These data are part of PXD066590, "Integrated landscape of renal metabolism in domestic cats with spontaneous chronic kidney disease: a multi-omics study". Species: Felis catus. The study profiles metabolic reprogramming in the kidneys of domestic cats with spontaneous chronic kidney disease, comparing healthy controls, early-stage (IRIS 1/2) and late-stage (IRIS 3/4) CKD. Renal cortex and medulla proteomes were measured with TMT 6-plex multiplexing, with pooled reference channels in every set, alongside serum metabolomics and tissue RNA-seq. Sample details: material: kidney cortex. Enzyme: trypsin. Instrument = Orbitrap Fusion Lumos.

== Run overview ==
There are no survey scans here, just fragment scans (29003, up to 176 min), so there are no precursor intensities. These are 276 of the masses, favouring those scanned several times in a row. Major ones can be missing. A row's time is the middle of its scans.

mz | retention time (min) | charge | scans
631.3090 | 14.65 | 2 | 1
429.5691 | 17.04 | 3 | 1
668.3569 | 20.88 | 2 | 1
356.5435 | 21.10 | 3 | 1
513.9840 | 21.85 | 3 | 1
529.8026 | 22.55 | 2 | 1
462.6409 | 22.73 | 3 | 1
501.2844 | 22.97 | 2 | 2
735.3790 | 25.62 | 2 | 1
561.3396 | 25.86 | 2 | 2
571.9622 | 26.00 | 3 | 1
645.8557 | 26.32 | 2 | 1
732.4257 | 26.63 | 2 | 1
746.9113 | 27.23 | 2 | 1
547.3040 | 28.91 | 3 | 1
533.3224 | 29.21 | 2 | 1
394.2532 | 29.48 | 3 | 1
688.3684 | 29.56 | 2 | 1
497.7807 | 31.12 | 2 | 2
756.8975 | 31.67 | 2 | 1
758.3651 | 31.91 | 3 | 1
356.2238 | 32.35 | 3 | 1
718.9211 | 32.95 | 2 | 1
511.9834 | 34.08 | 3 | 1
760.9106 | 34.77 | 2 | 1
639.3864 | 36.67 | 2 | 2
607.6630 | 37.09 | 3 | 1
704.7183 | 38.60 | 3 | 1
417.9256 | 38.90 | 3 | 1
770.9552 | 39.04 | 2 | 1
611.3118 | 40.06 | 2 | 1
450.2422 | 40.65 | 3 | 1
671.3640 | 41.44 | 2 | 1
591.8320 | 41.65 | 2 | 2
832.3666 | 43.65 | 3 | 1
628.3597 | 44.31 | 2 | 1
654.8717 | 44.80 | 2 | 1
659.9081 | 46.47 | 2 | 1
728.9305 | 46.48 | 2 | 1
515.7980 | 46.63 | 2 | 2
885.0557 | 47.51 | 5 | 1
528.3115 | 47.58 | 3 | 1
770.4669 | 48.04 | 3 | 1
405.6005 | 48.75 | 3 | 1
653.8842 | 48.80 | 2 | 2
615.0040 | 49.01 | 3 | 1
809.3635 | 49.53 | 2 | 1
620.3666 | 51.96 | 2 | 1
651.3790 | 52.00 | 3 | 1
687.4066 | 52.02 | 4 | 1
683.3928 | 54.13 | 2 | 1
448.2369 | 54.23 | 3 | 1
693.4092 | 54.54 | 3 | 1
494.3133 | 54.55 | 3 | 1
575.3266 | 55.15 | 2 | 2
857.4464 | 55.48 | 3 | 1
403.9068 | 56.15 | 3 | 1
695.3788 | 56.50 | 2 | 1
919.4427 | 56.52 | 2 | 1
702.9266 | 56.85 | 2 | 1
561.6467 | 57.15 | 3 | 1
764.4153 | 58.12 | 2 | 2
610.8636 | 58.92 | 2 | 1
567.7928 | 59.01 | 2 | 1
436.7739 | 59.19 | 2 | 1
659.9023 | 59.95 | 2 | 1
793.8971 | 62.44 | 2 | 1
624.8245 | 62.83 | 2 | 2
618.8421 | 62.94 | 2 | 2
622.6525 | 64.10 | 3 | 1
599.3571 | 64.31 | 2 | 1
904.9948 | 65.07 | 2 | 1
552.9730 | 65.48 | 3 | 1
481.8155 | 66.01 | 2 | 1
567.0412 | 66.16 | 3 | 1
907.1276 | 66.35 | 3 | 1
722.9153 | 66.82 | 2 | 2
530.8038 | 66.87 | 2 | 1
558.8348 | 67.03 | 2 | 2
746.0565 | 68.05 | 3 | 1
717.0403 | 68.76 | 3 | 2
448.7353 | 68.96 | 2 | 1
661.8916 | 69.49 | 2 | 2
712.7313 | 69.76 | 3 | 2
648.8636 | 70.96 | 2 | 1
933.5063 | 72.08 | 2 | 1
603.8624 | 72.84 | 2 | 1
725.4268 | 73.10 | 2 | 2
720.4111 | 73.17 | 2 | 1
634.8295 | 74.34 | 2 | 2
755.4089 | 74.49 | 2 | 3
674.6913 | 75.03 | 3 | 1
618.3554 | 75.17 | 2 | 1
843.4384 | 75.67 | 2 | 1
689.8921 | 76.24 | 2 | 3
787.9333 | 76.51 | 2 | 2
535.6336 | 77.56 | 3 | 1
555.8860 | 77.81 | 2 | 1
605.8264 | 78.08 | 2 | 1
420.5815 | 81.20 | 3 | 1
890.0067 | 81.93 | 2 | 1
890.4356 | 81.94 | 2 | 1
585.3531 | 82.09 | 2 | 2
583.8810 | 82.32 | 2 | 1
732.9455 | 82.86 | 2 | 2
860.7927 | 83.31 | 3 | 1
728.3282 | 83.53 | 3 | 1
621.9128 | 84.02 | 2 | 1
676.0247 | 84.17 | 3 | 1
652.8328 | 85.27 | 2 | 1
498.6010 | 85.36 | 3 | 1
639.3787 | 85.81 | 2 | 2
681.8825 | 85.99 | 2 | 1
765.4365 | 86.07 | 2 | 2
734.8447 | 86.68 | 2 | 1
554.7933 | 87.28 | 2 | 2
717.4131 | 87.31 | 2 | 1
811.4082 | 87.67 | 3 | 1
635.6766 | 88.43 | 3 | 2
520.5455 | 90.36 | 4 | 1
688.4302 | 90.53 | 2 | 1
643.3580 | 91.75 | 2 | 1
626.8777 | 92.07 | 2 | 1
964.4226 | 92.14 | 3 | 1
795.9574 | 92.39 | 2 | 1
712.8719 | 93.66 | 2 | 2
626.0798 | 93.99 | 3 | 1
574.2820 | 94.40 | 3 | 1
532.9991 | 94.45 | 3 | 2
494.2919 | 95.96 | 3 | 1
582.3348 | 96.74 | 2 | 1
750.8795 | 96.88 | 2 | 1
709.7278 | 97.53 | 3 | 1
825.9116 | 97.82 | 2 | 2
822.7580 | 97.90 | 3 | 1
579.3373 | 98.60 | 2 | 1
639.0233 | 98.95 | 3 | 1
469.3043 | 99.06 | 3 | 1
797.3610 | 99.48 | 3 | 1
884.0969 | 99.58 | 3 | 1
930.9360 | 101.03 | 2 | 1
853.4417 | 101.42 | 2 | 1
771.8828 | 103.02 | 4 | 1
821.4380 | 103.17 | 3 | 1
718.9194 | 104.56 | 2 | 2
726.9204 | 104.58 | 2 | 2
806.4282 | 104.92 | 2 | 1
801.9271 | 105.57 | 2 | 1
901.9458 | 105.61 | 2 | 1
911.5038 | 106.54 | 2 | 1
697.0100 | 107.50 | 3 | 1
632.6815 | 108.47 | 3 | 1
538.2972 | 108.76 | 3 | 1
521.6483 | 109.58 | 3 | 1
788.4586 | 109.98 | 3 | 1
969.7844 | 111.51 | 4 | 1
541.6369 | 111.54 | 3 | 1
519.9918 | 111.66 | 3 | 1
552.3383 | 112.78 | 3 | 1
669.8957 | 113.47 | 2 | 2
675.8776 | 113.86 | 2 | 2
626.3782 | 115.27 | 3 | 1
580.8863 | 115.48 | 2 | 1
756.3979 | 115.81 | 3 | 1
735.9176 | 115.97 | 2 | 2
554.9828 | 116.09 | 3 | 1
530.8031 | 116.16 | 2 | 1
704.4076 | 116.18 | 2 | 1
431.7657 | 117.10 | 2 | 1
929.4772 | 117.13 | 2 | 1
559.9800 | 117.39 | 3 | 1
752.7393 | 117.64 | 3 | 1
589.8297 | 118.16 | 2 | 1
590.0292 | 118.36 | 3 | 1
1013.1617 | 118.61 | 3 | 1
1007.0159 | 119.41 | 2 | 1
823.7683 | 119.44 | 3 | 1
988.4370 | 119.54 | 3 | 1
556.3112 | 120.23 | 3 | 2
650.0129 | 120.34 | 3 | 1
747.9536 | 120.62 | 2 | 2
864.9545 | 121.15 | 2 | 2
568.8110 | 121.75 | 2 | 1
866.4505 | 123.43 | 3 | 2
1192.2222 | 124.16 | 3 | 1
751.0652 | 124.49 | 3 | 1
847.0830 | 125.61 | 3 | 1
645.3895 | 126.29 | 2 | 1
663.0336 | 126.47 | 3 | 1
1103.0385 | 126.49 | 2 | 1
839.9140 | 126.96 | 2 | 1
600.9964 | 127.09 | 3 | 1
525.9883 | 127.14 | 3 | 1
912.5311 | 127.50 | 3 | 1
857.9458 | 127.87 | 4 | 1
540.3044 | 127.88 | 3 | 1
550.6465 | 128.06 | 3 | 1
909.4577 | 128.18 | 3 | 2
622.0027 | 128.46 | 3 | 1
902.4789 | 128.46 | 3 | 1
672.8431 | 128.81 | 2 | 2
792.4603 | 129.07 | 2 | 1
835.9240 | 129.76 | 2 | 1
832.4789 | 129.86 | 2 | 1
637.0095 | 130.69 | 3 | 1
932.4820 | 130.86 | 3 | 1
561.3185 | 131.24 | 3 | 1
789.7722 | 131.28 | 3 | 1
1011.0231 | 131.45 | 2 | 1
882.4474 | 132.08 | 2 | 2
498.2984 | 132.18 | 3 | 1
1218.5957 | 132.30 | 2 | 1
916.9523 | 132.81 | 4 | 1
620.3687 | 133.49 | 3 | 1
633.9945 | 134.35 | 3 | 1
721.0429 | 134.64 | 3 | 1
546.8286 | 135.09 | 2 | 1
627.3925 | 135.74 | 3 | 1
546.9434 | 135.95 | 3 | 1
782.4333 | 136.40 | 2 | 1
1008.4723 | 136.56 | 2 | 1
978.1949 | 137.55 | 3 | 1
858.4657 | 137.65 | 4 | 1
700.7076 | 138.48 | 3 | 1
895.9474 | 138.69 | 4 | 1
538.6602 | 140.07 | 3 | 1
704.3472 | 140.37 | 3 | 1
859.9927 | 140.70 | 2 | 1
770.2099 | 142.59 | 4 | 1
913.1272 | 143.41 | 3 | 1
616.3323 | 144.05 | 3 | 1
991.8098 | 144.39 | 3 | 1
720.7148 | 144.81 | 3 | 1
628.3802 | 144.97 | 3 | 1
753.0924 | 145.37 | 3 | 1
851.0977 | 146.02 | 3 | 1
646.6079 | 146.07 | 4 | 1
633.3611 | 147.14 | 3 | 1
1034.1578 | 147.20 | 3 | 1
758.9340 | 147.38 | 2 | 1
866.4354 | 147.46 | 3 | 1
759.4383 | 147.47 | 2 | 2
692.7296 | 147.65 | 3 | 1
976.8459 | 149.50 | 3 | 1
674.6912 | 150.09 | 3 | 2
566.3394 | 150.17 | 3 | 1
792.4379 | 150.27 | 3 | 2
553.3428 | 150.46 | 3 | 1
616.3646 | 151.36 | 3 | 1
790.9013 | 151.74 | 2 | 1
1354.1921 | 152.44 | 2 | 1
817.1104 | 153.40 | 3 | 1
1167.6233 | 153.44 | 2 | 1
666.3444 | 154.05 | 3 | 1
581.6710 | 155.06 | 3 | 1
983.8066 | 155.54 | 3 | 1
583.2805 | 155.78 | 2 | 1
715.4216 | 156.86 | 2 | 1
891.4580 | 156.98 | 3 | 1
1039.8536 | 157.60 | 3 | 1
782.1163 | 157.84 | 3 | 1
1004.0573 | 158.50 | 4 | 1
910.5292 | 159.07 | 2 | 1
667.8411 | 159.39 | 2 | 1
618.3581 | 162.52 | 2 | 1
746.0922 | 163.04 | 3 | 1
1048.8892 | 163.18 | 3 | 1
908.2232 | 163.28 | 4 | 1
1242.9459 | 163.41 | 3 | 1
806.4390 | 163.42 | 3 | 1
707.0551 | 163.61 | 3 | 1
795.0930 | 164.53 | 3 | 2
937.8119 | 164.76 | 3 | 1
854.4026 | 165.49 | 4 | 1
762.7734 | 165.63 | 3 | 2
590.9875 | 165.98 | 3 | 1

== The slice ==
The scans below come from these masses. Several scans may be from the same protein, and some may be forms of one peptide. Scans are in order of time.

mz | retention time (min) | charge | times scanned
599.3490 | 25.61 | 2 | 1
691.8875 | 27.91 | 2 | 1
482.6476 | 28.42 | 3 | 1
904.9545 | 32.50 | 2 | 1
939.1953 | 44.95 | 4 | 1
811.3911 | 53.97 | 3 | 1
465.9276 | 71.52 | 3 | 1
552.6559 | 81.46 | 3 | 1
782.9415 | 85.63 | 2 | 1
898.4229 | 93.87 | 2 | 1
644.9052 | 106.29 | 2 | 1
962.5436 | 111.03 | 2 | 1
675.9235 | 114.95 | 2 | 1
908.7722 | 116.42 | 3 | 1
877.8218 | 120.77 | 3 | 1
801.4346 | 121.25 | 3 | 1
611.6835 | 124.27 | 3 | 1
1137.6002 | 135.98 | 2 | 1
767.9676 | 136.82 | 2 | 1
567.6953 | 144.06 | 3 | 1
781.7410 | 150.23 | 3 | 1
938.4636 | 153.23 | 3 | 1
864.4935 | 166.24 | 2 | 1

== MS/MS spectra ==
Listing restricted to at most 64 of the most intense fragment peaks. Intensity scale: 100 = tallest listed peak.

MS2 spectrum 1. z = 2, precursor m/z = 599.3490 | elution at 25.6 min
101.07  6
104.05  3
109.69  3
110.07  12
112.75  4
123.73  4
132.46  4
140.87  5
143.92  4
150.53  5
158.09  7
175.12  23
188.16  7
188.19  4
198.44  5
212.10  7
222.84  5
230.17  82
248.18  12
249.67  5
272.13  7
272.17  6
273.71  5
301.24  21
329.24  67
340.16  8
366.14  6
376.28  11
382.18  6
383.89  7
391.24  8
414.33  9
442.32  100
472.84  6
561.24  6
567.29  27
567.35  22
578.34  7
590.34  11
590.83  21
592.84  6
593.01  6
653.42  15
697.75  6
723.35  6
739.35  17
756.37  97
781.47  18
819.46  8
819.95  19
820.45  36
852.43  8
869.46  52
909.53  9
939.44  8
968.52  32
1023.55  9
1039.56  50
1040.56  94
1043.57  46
ID: [+229.1629]-VIPNQQNR - 0.99
From: 55 kDa erythrocyte membrane protein (MPP1, A0ABI7VTB0)
Ions assigned: 101.07 (Q immonium); 158.09 (y1-NH3+); 175.12 (y1+); 212.10 (internal PN); 230.17 (whole tag); 272.13 (y2-NH3+); 301.24 (a1+); 329.24 (b1+); 340.16 (internal PNQ); 414.33 (a2+); 442.32 (b2+); 590.34 (prec-H2O++); 590.83 (prec-NH3++); 653.42 (b4+); 739.35 (y6-NH3+); 756.37 (y6+); 781.47 (b5+); 852.43 (y7-NH3+); 869.46 (y7+); 909.53 (b6+)

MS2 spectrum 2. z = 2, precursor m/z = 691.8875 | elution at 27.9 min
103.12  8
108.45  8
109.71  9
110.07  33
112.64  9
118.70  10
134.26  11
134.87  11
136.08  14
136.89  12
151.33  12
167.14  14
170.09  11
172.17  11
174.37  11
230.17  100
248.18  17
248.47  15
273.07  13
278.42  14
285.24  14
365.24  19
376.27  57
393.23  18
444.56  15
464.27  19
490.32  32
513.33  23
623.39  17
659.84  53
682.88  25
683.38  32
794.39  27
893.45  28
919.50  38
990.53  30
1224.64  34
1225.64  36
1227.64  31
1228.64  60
ID: [+229.1629]-YASENVNK[+229.1629] - 0.98
From: small monomeric GTPase (RAB1A, A0ABI7ZMN3)
Ions assigned: 136.08 (Y immonium); 230.17 (whole tag); 365.24 (a1+); 376.27 (y1+); 393.23 (b1+); 464.27 (b2+); 490.32 (y2+); 682.88 (prec-H2O++); 683.38 (prec-NH3++); 794.39 (b5+); 893.45 (b6+); 919.50 (y6+); 990.53 (y7+)

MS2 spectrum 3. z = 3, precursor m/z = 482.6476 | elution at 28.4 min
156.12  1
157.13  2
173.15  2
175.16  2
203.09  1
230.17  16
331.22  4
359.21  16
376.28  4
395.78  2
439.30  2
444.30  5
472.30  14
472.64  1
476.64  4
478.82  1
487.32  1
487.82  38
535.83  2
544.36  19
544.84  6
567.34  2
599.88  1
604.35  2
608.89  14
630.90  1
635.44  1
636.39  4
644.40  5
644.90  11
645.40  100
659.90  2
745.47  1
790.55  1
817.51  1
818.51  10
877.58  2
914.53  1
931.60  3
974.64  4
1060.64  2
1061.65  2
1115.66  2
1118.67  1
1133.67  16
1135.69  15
ID: [+229.1629]-ELPSGK[+229.1629]K[+229.1629] - 0.99
From: Peroxiredoxin-6 (PRDX6, A0ABI7WE97)
Ions assigned: 230.17 (whole tag); 331.22 (a1+); 359.21 (b1+); 376.28 (y1+); 395.78 (y3++); 439.30 (y4++); 444.30 (a2+); 472.30 (b2+); 476.64 (prec-H2O+++); 478.82 (y5-H2O++); 487.82 (y5++); 535.83 (b6++); 544.36 (y6++); 790.55 (y3+); 877.58 (y4+); 974.64 (y5+)

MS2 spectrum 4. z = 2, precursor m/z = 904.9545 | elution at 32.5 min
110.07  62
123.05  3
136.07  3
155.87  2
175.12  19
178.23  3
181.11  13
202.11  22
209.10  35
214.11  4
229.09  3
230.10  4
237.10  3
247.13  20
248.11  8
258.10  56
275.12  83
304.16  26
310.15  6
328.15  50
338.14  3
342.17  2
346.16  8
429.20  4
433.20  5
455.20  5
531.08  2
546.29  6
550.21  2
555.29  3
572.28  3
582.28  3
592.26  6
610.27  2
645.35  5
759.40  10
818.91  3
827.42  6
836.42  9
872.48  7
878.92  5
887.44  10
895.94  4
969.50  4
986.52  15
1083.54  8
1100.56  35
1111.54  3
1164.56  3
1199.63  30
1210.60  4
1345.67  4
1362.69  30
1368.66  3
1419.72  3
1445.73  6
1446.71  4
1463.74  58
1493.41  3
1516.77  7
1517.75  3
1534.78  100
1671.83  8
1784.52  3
ID: HHATYVNNLNVLEER - 0.99
From: Superoxide dismutase (SOD2, A0ABI7Z3P6)
Ions assigned: 110.07 (H immonium); 136.07 (Y immonium); 175.12 (y1+); 181.11 (internal HA-CO); 209.10 (internal HA); 229.09 (internal NN); 247.13 (a2+); 275.12 (b2+); 304.16 (y2+); 310.15 (internal HAT); 328.15 (b3-H2O+); 342.17 (internal NNL); 346.16 (b3+); 429.20 (b4-H2O+); 433.20 (y3+); 546.29 (y4+); 582.28 (a5+); 592.26 (b5-H2O+); 610.27 (b5+); 645.35 (y5+); 759.40 (y6+); 827.42 (y14-H2O++); 836.42 (y14++); 872.48 (y7+); 895.94 (prec-H2O++); 969.50 (y8-NH3+); 986.52 (y8+); 1083.54 (y9-NH3+); 1100.56 (y9+); 1164.56 (b10+); 1199.63 (y10+); 1345.67 (y11-NH3+); 1362.69 (y11+); 1445.73 (y12-H2O+); 1446.71 (y12-NH3+); 1463.74 (y12+); 1516.77 (y13-H2O+); 1517.75 (y13-NH3+); 1534.78 (y13+); 1671.83 (y14+)

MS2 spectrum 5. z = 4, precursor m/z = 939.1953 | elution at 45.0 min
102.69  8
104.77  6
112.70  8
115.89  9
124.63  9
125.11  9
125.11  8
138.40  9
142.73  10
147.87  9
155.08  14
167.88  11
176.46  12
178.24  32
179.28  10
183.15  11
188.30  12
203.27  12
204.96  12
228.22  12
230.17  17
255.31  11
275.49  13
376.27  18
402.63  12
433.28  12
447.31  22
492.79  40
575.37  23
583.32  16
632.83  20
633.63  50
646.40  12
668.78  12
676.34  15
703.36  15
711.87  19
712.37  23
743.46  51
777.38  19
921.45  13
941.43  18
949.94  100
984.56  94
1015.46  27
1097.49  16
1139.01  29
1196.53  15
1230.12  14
ID: [+229.1629]-SRPEAASHQASAMTEDMYTN[+0.9840]GC[+57.0215]AAPGSPAQAK[+229.1629] as its M+2 isotope - 0.90
From: 55 kDa erythrocyte membrane protein (MPP1, A0ABI7VTB0)
Ions assigned: 155.08 (internal PG); 230.17 (whole tag); 376.27 (y1+); 447.31 (y2+); 492.79 (y8++); 575.37 (y3+); 632.83 (b10++); 633.63 (b16+++); 646.40 (y4+); 676.34 (b11++); 711.87 (b12++); 712.37 (b12++ isotope); 743.46 (y5+); 777.38 (b13++); 941.43 (b16-NH3++); 949.94 (b16++); 984.56 (y8+); 1015.46 (b17++); 1139.01 (b19-NH3++)

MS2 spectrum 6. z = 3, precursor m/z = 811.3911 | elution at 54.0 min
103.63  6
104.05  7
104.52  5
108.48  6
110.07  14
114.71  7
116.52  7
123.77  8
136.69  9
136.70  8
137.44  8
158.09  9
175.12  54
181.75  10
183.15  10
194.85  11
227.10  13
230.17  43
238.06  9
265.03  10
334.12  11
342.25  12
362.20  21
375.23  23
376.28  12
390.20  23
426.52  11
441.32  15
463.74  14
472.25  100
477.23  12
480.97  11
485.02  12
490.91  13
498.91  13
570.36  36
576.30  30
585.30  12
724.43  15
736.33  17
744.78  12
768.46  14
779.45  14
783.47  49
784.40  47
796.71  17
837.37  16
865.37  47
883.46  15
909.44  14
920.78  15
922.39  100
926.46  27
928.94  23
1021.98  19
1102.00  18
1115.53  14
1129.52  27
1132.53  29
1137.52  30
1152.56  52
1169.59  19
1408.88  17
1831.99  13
ID: [+229.1629]-C[+57.0215]SVC[+57.0215]EGPIMPEPGREETVR - 0.99
From: Zyxin (ZYX, A0ABI7YCF8)
Ions assigned: 104.05 (M immonium); 158.09 (y1-NH3+); 175.12 (y1+); 227.10 (internal PE); 230.17 (whole tag); 362.20 (a1+); 375.23 (y3+); 390.20 (b1+); 463.74 (y8-NH3++); 472.25 (y8++); 477.23 (b2+); 576.30 (b3+); 585.30 (y10++); 736.33 (b4+); 784.40 (y14++); 837.37 (a5+); 865.37 (b5+); 922.39 (b6+); 926.46 (y8-NH3+); 928.94 (y16++); 1021.98 (y18++); 1129.52 (b18++); 1132.53 (b8+); 1152.56 (y10-NH3+); 1169.59 (y10+)

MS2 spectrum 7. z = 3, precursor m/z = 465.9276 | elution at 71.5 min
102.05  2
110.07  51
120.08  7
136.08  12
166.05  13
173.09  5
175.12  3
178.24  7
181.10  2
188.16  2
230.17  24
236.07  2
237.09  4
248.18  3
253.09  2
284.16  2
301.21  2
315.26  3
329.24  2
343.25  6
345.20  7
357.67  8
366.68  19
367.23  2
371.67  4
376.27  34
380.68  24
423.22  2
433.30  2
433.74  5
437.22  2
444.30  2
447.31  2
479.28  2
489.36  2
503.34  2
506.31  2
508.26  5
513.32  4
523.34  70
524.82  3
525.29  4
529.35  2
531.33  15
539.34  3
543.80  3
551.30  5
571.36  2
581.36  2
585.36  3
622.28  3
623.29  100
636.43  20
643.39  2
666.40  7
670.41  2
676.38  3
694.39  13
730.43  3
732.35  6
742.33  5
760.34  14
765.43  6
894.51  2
ID: [+229.1629]-DYDHLFK[+229.1629] - 0.99
From: a variant or close relative of small monomeric GTPase (RAB1A, A0ABI7ZMN3)
Ions assigned: 110.07 (H immonium); 120.08 (F immonium); 136.08 (Y immonium); 230.17 (whole tag); 253.09 (internal DH); 345.20 (b1+); 371.67 (b4-H2O++); 376.27 (y1+); 380.68 (b4++); 437.22 (b5++); 506.31 (y2-NH3+); 508.26 (b2+); 523.34 (y2+); 623.29 (b3+); 636.43 (y3+); 732.35 (a4+); 742.33 (b4-H2O+); 760.34 (b4+)

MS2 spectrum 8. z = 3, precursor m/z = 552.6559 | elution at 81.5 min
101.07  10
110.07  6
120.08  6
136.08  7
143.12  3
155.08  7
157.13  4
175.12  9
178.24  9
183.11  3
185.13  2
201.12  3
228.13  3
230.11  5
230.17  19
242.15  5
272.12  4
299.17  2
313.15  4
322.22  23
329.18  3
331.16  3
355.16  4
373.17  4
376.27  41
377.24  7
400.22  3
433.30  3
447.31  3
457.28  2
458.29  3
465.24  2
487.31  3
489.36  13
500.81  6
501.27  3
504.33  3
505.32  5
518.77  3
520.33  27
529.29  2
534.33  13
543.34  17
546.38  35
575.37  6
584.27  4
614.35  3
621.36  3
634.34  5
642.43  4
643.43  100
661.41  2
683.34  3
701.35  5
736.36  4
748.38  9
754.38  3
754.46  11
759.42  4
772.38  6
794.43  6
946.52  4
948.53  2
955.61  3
ID: GDVTTQVALQPGLK[+229.1629] - 0.99
From: Superoxide dismutase (SOD2, A0ABI7Z3P6)
Ions assigned: 101.07 (Q immonium); 155.08 (internal PG); 157.13 (internal AL-CO); 183.11 (internal VT-H2O); 185.13 (internal AL); 201.12 (internal VT); 228.13 (internal QV); 230.11 (internal TQ); 230.17 (whole tag); 242.15 (internal LQ); 272.12 (b3+); 299.17 (internal QVA); 313.15 (internal TTQ-H2O); 322.22 (y4++); 329.18 (internal TQV); 331.16 (internal TTQ); 355.16 (b4-H2O+); 373.17 (b4+); 376.27 (y1+); 400.22 (internal TQVA); 489.36 (y2+); 546.38 (y3+); 584.27 (b6-H2O+); 643.43 (y4+); 683.34 (b7-H2O+); 701.35 (b7+); 754.38 (b8-H2O+); 754.46 (y5-NH3+); 772.38 (b8+); 955.61 (y7+)

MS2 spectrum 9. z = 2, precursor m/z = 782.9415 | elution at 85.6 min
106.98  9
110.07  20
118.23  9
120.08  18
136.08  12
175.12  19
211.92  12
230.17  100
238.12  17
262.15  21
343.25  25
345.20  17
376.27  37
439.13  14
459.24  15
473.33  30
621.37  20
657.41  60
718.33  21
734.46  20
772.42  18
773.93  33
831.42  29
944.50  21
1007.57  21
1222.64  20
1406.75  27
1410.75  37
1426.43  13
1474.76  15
ID: [+229.1629]-DGGVC[+57.0215]LLSGTK[+229.1629] - 0.99
From: Insulin like growth factor 2 receptor (IGF2R, A0ABI7ZK70)
Ions assigned: 230.17 (whole tag); 345.20 (b1+); 376.27 (y1+); 459.24 (b3+); 621.37 (y4+); 718.33 (b5+); 734.46 (y5+); 773.93 (prec-H2O++); 831.42 (b6+); 944.50 (b7+); 1007.57 (y7+)

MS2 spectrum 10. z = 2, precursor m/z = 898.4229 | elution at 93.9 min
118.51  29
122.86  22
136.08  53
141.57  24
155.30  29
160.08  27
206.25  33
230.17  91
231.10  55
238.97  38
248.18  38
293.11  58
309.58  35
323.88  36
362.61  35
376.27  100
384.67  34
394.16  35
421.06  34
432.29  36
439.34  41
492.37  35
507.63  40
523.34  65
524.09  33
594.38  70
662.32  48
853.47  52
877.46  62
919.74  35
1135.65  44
ID: no peptide assigned

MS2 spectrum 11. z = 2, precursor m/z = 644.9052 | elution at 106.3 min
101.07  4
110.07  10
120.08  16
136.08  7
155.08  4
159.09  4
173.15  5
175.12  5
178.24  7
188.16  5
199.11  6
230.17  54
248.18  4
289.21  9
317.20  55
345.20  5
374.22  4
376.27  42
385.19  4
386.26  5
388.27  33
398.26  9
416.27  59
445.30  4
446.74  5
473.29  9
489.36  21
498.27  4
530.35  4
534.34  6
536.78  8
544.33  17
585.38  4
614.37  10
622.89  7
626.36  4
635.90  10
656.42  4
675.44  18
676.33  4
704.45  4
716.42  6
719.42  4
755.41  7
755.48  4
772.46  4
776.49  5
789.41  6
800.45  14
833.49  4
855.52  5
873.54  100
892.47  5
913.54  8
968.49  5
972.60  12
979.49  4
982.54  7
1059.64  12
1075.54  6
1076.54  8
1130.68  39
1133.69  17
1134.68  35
ID: [+229.1629]-SVPTWLK[+229.1629] - 0.99
From: Small ribosomal subunit protein uS15 (RPS13, A0ABI7XQW3)
Ions assigned: 159.09 (W immonium); 199.11 (internal PT); 230.17 (whole tag); 289.21 (a1+); 317.20 (b1+); 376.27 (y1+); 385.19 (internal PTW); 388.27 (a2+); 398.26 (b2-H2O+); 416.27 (b2+); 489.36 (y2+); 498.27 (internal PTWL); 614.37 (b4+); 635.90 (prec-H2O++); 675.44 (y3+); 776.49 (y4+); 800.45 (b5+); 855.52 (y5-H2O+); 873.54 (y5+); 913.54 (b6+); 972.60 (y6+)

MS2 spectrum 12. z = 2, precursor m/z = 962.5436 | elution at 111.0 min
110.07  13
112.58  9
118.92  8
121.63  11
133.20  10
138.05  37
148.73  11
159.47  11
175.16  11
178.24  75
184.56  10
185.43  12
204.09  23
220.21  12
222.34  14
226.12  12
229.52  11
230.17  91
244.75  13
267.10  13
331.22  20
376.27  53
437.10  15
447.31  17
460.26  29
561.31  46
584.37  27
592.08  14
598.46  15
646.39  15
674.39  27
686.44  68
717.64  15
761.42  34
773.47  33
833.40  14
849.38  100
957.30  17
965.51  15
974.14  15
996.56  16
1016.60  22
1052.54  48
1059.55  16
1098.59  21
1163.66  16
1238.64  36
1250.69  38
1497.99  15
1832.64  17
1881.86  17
ID: [+229.1629]-TETISFGSVSPGGVK[+229.1629] - 0.99
From: FERM domain-containing protein (EPB41L3, A0ABI7W948)
Ions assigned: 230.17 (whole tag); 331.22 (b1+); 376.27 (y1+); 460.26 (b2+); 561.31 (b3+); 646.39 (a4+); 674.39 (b4+); 686.44 (y5+); 761.42 (b5+); 773.47 (y6+); 965.51 (b7+); 1016.60 (y9+); 1052.54 (b8+); 1163.66 (y10+); 1238.64 (b10+); 1250.69 (y11+)

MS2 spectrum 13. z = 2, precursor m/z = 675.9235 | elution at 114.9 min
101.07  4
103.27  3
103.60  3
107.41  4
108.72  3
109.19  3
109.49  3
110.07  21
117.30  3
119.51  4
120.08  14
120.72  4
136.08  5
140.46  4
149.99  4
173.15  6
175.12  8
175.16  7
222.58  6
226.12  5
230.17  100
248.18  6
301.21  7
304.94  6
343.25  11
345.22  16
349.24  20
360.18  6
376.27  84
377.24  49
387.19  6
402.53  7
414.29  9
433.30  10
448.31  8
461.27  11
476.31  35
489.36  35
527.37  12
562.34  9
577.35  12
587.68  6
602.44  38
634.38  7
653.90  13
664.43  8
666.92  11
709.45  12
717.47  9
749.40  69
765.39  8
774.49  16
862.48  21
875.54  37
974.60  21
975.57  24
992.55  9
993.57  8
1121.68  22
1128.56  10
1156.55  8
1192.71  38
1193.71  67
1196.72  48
ID: [+229.1629]-FVTGDIIK[+229.1629] - 0.99
From: 55 kDa erythrocyte membrane protein (MPP1, A0ABI7VTB0)
Ions assigned: 120.08 (F immonium); 230.17 (whole tag); 349.24 (a1+); 376.27 (y1+); 377.24 (b1+); 387.19 (internal TGDI); 448.31 (a2+); 476.31 (b2+); 489.36 (y2+); 577.35 (b3+); 602.44 (y3+); 634.38 (b4+); 666.92 (prec-H2O++); 717.47 (y4+); 749.40 (b5+); 774.49 (y5+); 862.48 (b6+); 875.54 (y6+); 974.60 (y7+); 975.57 (b7+)

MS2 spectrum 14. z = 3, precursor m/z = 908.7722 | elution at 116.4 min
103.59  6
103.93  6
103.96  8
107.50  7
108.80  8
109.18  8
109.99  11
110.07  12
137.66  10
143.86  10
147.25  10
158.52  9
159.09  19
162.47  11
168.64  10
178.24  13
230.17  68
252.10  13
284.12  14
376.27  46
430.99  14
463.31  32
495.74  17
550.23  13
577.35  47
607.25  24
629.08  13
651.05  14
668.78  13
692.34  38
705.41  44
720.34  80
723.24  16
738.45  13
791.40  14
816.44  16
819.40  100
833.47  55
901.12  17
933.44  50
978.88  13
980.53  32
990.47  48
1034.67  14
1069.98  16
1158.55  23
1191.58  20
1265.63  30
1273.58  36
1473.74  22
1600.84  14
ID: [+229.1629]-C[+57.0215]C[+57.0215]GLVNGPADWGNNFQQNSK[+229.1629] - 0.99
From: Tetraspanin (TSPAN8, A0ABI7WRJ1)
Ions assigned: 159.09 (W immonium); 230.17 (whole tag); 284.12 (internal PAD); 376.27 (y1+); 463.31 (y2+); 550.23 (b2+); 577.35 (y3+); 607.25 (b3+); 692.34 (a4+); 705.41 (y4+); 720.34 (b4+); 791.40 (a5+); 816.44 (y5-NH3+); 819.40 (b5+); 833.47 (y5+); 933.44 (b6+); 980.53 (y6+); 990.47 (b7+); 1158.55 (b9+); 1191.58 (y8-NH3+); 1265.63 (y9+); 1273.58 (b10+)

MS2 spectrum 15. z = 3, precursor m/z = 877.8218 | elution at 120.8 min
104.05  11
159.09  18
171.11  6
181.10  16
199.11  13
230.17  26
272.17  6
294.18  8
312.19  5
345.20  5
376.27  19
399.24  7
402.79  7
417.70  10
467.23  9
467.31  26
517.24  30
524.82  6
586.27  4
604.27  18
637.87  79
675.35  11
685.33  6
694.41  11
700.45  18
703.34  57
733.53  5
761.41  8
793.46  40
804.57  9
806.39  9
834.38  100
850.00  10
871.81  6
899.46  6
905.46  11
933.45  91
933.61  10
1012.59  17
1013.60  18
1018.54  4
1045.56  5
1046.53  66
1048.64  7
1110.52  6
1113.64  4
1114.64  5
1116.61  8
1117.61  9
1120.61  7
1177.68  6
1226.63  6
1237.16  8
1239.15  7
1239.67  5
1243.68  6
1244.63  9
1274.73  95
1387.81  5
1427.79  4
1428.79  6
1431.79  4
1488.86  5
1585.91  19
ID: [+229.1629]-DGDSVMVLPTIPEDEAK[+229.1629]K[+229.1629] - 0.99
From: Peroxiredoxin-6 (PRDX6, A0ABI7WE97)
Ions assigned: 104.05 (M immonium); 171.11 (internal PT-CO); 181.10 (internal PT-H2O); 199.11 (internal PT); 230.17 (whole tag); 294.18 (internal LPT-H2O); 312.19 (internal LPT); 345.20 (b1+); 376.27 (y1+); 402.79 (y3++); 467.31 (y4++); 517.24 (b3+); 524.82 (y5++); 586.27 (b4-H2O+); 604.27 (b4+); 637.87 (y7++); 675.35 (a5+); 685.33 (b5-H2O+); 694.41 (y8++); 703.34 (b5+); 733.53 (y2+); 793.46 (y10++); 804.57 (y3+); 806.39 (a6+); 834.38 (b6+); 850.00 (y11++); 871.81 (prec-H2O+++); 899.46 (internal PEDEAK[+229.1629]); 905.46 (a7+); 933.45 (b7+); 933.61 (y4+); 1018.54 (a8+); 1046.53 (b8+); 1048.64 (y5+); 1177.68 (y6+); 1226.63 (b10-H2O+); 1244.63 (b10+); 1274.73 (y7+); 1387.81 (y8+); 1488.86 (y9+); 1585.91 (y10+)

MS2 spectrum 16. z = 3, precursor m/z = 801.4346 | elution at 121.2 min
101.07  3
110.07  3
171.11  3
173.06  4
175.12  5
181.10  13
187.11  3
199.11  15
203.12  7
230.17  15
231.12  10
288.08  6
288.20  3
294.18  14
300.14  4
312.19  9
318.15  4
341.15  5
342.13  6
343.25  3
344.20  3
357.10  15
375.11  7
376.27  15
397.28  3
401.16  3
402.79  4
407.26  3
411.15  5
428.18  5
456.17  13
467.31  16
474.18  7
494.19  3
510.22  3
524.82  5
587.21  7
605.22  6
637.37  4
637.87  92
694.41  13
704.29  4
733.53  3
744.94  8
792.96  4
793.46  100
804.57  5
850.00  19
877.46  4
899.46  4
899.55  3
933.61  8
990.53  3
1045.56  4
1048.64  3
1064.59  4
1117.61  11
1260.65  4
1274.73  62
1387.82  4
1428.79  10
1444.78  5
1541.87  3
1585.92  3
Against scan 15, the neutral mass is about 229.16 Da lighter. The peaks in common include that scan's y5++, y7+, y7++, y8+, y8++, y10+, y10++ and y11++. Shifted by that mass: that scan's b3+ to 288.08, b4+ to 375.11, b5+ to 474.18, b6+ to 605.22, b7+ to 704.29.
ID: DGDSVMVLPTIPEDEAK[+229.1629]K[+229.1629] - 0.99
From: Peroxiredoxin-6 (PRDX6, A0ABI7WE97)
Ions assigned: 171.11 (internal PT-CO); 173.06 (b2+); 181.10 (internal PT-H2O); 187.11 (internal SV); 199.11 (internal PT); 203.12 (internal VM-CO); 230.17 (whole tag); 231.12 (internal VM); 288.08 (b3+); 294.18 (internal LPT-H2O); 300.14 (internal SVM-H2O); 312.19 (internal LPT); 318.15 (internal SVM); 342.13 (internal PED); 344.20 (internal MVL); 357.10 (b4-H2O+); 375.11 (b4+); 376.27 (y1+); 402.79 (y3++); 456.17 (b5-H2O+); 467.31 (y4++); 474.18 (b5+); 524.82 (y5++); 587.21 (b6-H2O+); 605.22 (b6+); 637.87 (y7++); 694.41 (y8++); 704.29 (b7+); 733.53 (y2+); 744.94 (y9++); 793.46 (y10++); 804.57 (y3+); 850.00 (y11++); 899.46 (internal PEDEAK[+229.1629]); 899.55 (y12++); 933.61 (y4+); 1048.64 (y5+); 1274.73 (y7+); 1387.82 (y8+); 1585.92 (y10+)

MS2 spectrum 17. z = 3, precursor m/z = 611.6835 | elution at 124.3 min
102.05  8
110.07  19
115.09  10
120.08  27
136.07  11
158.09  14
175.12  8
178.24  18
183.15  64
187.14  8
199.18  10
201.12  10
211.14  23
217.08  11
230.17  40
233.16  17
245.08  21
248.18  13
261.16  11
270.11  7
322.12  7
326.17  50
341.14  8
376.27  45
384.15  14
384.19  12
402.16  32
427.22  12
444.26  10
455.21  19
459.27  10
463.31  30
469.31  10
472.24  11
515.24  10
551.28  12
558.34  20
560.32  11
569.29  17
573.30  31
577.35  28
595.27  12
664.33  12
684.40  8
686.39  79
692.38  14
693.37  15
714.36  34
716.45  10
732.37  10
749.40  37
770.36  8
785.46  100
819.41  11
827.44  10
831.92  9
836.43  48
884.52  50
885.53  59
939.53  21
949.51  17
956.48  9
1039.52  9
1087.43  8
ID: [+229.1629]-VDEIVVLSGDNSK[+229.1629] - 0.99
From: Flotillin (FLOT2, A0ABI8AMH0)
Ions assigned: 102.05 (E immonium); 230.17 (whole tag); 376.27 (y1+); 444.26 (b2+); 463.31 (y2+); 560.32 (y3-NH3+); 573.30 (b3+); 577.35 (y3+); 686.39 (b4+); 692.38 (y4+); 732.37 (y5-NH3+); 749.40 (y5+); 785.46 (b5+); 819.41 (y6-NH3+); 836.43 (y6+); 884.52 (b6+); 949.51 (y7+)

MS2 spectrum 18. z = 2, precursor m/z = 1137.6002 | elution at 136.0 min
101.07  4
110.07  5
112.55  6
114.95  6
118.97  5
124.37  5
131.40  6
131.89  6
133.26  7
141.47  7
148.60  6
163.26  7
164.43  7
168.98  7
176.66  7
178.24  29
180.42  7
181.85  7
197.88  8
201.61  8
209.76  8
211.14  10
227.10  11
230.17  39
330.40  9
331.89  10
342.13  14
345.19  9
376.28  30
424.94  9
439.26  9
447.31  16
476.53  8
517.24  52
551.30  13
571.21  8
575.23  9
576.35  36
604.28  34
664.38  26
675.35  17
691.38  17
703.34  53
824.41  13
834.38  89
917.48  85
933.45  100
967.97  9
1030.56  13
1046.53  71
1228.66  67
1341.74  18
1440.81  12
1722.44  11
Compared with scan 15, this peptide measures about 357.26 Da lighter. Shared peaks include that scan's b1+, b3+, b4+, b5+, b6+, b7+, b8+ and y1+. Moved by the same mass: scan 15's y3+ to 447.31 (y2+ here), y4+ to 576.35 (y3+ here), y5+ to 691.38 (y4+ here), y7+ to 917.48 (y6+ here), y8+ to 1030.56 (y7+ here).
ID: [+229.1629]-DGDSVMVLPTIPEDEAK[+229.1629] - 0.99
From: Peroxiredoxin-6 (PRDX6, A0ABI7WE97)
Ions assigned: 211.14 (internal LP); 227.10 (internal PE); 230.17 (whole tag); 342.13 (internal PED); 345.19 (b1+); 376.28 (y1+); 447.31 (y2+); 517.24 (b3+); 576.35 (y3+); 604.28 (b4+); 675.35 (a5+); 691.38 (y4+); 703.34 (b5+); 834.38 (b6+); 917.48 (y6+); 933.45 (b7+); 1030.56 (y7+); 1046.53 (b8+); 1228.66 (y9+); 1341.74 (y10+); 1440.81 (y11+)

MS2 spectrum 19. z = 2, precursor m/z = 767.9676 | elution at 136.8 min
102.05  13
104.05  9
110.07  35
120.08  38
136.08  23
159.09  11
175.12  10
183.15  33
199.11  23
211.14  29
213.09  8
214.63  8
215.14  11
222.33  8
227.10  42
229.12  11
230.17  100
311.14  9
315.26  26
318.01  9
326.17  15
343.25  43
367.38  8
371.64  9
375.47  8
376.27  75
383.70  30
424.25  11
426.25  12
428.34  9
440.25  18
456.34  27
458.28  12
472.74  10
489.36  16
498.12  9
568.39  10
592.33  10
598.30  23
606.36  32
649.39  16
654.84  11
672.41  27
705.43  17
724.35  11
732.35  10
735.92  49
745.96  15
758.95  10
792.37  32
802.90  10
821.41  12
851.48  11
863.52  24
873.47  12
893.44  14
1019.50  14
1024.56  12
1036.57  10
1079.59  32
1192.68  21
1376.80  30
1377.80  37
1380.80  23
ID: [+229.1629]-LLTDVQLM[+15.9949]K[+229.1629] - 0.90
From: HSF-type DNA-binding domain-containing protein (HSF1, A0ABI7VU13)
Ions assigned: 104.05 (M immonium); 230.17 (whole tag); 315.26 (a1+); 343.25 (b1+); 376.27 (y1+); 428.34 (a2+); 456.34 (b2+); 672.41 (b4+); 758.95 (prec-H2O++); 863.52 (y5+); 1079.59 (y7+); 1192.68 (y8+)

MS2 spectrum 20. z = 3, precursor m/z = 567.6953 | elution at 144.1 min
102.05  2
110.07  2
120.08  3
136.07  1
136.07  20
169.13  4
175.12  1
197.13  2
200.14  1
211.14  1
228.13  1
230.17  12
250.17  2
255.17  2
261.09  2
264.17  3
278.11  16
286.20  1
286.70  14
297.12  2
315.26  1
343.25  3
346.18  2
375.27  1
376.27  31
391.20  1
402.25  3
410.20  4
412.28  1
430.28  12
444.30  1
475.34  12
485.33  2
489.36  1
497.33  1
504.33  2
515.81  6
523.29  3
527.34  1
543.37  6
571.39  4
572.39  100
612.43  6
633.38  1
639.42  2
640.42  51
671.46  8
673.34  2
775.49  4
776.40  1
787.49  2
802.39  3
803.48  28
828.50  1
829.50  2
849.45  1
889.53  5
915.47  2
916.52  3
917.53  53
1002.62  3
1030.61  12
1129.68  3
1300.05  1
ID: [+229.1629]-LSPIYNLVPVK[+229.1629] - 0.99
From: Complement component C9 (C9, A0ABI8A5A3)
Ions assigned: 136.07 (Y immonium); 169.13 (internal VP-CO); 197.13 (internal VP); 200.14 (internal NL-CO); 211.14 (internal PI); 228.13 (internal NL); 230.17 (whole tag); 278.11 (internal YN); 286.70 (y3++); 315.26 (a1+); 343.25 (b1+); 376.27 (y1+); 391.20 (internal IYN); 412.28 (b2-H2O+); 430.28 (b2+); 475.34 (y2+); 527.34 (b3+); 572.39 (y3+); 612.43 (a4+); 640.42 (b4+); 671.46 (y4+); 775.49 (a5+); 803.48 (b5+); 889.53 (a6+); 917.53 (b6+); 1002.62 (a7+); 1030.61 (b7+); 1129.68 (b8+)

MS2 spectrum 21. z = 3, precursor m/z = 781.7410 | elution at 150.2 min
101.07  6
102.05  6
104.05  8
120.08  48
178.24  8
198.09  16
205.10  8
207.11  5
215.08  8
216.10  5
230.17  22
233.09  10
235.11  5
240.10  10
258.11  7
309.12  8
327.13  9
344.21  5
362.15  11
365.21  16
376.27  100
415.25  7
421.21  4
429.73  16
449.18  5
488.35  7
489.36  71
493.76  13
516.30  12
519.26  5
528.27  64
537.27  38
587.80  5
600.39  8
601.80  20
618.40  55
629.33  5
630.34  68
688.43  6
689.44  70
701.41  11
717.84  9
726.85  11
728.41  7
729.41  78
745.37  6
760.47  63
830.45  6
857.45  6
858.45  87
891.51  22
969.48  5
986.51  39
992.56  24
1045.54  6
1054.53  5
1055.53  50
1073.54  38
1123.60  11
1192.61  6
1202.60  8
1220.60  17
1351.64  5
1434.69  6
ID: [+229.1629]-NATNVEQSFMTMAAEIK[+229.1629] - 0.99
From: small monomeric GTPase (RAB1A, A0ABI7ZMN3)
Ions assigned: 101.07 (Q immonium); 102.05 (E immonium); 104.05 (M immonium); 120.08 (F immonium); 198.09 (internal TN-H2O); 205.10 (internal MT-CO); 207.11 (internal SF-CO); 215.08 (internal MT-H2O); 216.10 (internal TN); 230.17 (whole tag); 233.09 (internal MT); 235.11 (internal SF); 240.10 (internal EQ-H2O); 258.11 (internal EQ); 344.21 (b1+); 376.27 (y1+); 415.25 (b2+); 489.36 (y2+); 516.30 (b3+); 600.39 (y3-H2O+); 618.40 (y3+); 630.34 (b4+); 689.44 (y4+); 701.41 (a5+); 729.41 (b5+); 760.47 (y5+); 830.45 (a6+); 858.45 (b6+); 891.51 (y6+); 969.48 (b7-NH3+); 986.51 (b7+); 992.56 (y7+); 1045.54 (a8+); 1055.53 (b8-H2O+); 1073.54 (b8+); 1123.60 (y8+); 1192.61 (a9+); 1202.60 (b9-H2O+); 1220.60 (b9+); 1351.64 (b10+); 1434.69 (b11-H2O+)

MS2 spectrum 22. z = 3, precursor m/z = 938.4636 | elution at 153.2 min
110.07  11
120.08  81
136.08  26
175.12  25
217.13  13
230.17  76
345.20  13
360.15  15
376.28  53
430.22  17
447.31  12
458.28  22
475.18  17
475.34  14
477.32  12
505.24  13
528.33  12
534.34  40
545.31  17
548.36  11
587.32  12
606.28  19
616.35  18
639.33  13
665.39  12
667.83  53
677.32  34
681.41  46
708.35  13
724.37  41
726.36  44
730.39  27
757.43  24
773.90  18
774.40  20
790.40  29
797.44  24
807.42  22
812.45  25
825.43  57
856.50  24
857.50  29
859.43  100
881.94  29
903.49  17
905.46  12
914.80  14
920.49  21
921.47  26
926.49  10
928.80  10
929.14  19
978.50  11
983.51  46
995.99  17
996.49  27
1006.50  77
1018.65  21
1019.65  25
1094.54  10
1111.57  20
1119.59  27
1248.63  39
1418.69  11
ID: [+229.1629]-DISANEFLEFGSYQGNMFGTK[+229.1629] - 0.99
From: 55 kDa erythrocyte membrane protein (MPP1, A0ABI7VTB0)
Ions assigned: 120.08 (F immonium); 136.08 (Y immonium); 230.17 (whole tag); 345.20 (b1+); 376.28 (y1+); 458.28 (b2+); 477.32 (y2+); 534.34 (y3+); 545.31 (b3+); 616.35 (b4+); 681.41 (y4+); 730.39 (b5+); 812.45 (y5+); 859.43 (b6+); 926.49 (y6+); 978.50 (a7+); 983.51 (y7+); 1006.50 (b7+); 1094.54 (y8-NH3+); 1111.57 (y8+); 1119.59 (b8+); 1248.63 (b9+); 1418.69 (y11+)

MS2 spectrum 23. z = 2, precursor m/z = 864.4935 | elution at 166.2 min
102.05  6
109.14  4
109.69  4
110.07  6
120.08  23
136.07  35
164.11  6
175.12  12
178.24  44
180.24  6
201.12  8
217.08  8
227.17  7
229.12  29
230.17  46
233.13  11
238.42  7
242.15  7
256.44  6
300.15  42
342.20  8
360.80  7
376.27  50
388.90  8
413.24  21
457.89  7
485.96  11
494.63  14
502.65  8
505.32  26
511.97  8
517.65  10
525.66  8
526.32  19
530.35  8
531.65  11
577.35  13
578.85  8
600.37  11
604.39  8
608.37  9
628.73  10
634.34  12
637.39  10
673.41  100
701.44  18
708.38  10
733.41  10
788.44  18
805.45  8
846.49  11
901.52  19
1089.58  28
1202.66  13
ID: DLAILLGMLDPAEK[+229.1629] - 0.99
From: Peroxiredoxin-6 (PRDX6, A0ABI7WE97)
Ions assigned: 102.05 (E immonium); 201.12 (a2+); 227.17 (internal IL); 229.12 (b2+); 230.17 (whole tag); 300.15 (b3+); 376.27 (y1+); 413.24 (b4+); 505.32 (y2+); 526.32 (b5+); 673.41 (y4+); 788.44 (y5+); 901.52 (y6+); 1089.58 (y8+); 1202.66 (y9+)

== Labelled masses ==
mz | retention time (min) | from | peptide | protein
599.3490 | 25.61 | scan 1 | [+229.1629]-VIPNQQNR | MPP1
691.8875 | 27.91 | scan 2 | [+229.1629]-YASENVNK[+229.1629] | RAB1A
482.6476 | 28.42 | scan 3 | [+229.1629]-ELPSGK[+229.1629]K[+229.1629] | PRDX6
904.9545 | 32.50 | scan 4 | HHATYVNNLNVLEER | SOD2
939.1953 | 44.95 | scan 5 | [+229.1629]-SRPEAASHQASAMTEDMYTN[+0.9840]GC[+57.0215]AAPGSPAQAK[+229.1629] as its M+2 isotope | MPP1
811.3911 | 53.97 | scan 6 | [+229.1629]-C[+57.0215]SVC[+57.0215]EGPIMPEPGREETVR | ZYX
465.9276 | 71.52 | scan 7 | [+229.1629]-DYDHLFK[+229.1629] | a variant or close relative of RAB1A
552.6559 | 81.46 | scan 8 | GDVTTQVALQPGLK[+229.1629] | SOD2
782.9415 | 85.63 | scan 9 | [+229.1629]-DGGVC[+57.0215]LLSGTK[+229.1629] | IGF2R
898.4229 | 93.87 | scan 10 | unassigned | -
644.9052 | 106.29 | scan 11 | [+229.1629]-SVPTWLK[+229.1629] | RPS13
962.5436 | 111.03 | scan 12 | [+229.1629]-TETISFGSVSPGGVK[+229.1629] | EPB41L3
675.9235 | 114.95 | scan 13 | [+229.1629]-FVTGDIIK[+229.1629] | MPP1
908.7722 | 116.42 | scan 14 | [+229.1629]-C[+57.0215]C[+57.0215]GLVNGPADWGNNFQQNSK[+229.1629] | TSPAN8
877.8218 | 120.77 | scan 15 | [+229.1629]-DGDSVMVLPTIPEDEAK[+229.1629]K[+229.1629] | PRDX6
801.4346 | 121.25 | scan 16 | DGDSVMVLPTIPEDEAK[+229.1629]K[+229.1629] | PRDX6
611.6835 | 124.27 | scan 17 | [+229.1629]-VDEIVVLSGDNSK[+229.1629] | FLOT2
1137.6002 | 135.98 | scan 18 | [+229.1629]-DGDSVMVLPTIPEDEAK[+229.1629] | PRDX6
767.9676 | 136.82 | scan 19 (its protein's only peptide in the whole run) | [+229.1629]-LLTDVQLM[+15.9949]K[+229.1629] | HSF1 (rests on one peptide)
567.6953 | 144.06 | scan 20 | [+229.1629]-LSPIYNLVPVK[+229.1629] | Complement component C9 (A0ABI8A5A3)
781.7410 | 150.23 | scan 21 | [+229.1629]-NATNVEQSFMTMAAEIK[+229.1629] | RAB1A
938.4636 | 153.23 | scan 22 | [+229.1629]-DISANEFLEFGSYQGNMFGTK[+229.1629] | MPP1
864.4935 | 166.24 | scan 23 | DLAILLGMLDPAEK[+229.1629] | PRDX6

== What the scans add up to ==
- Scans 1, 5, 13 and 22: 4 peptides of 55 kDa erythrocyte membrane protein (MPP1, A0ABI7VTB0). These scans cover residues 31-62, 148-155, 186-193 and 342-362 of its 466 residues.
- Scans 2, 7 and 21: 3 peptides of small monomeric GTPase (RAB1A, A0ABI7ZMN3) or of its close relatives.
- Scans 3, 15, 16, 18 and 23: 4 peptides of Peroxiredoxin-6 (PRDX6, A0ABI7WE97). These scans cover residues 131-144, 205-222 and 232-238 of its 246 residues.
- Scans 4 and 8: 2 peptides of Superoxide dismutase (SOD2, A0ABI7Z3P6). These scans cover residues 54-68 and 76-89 of its 230 residues.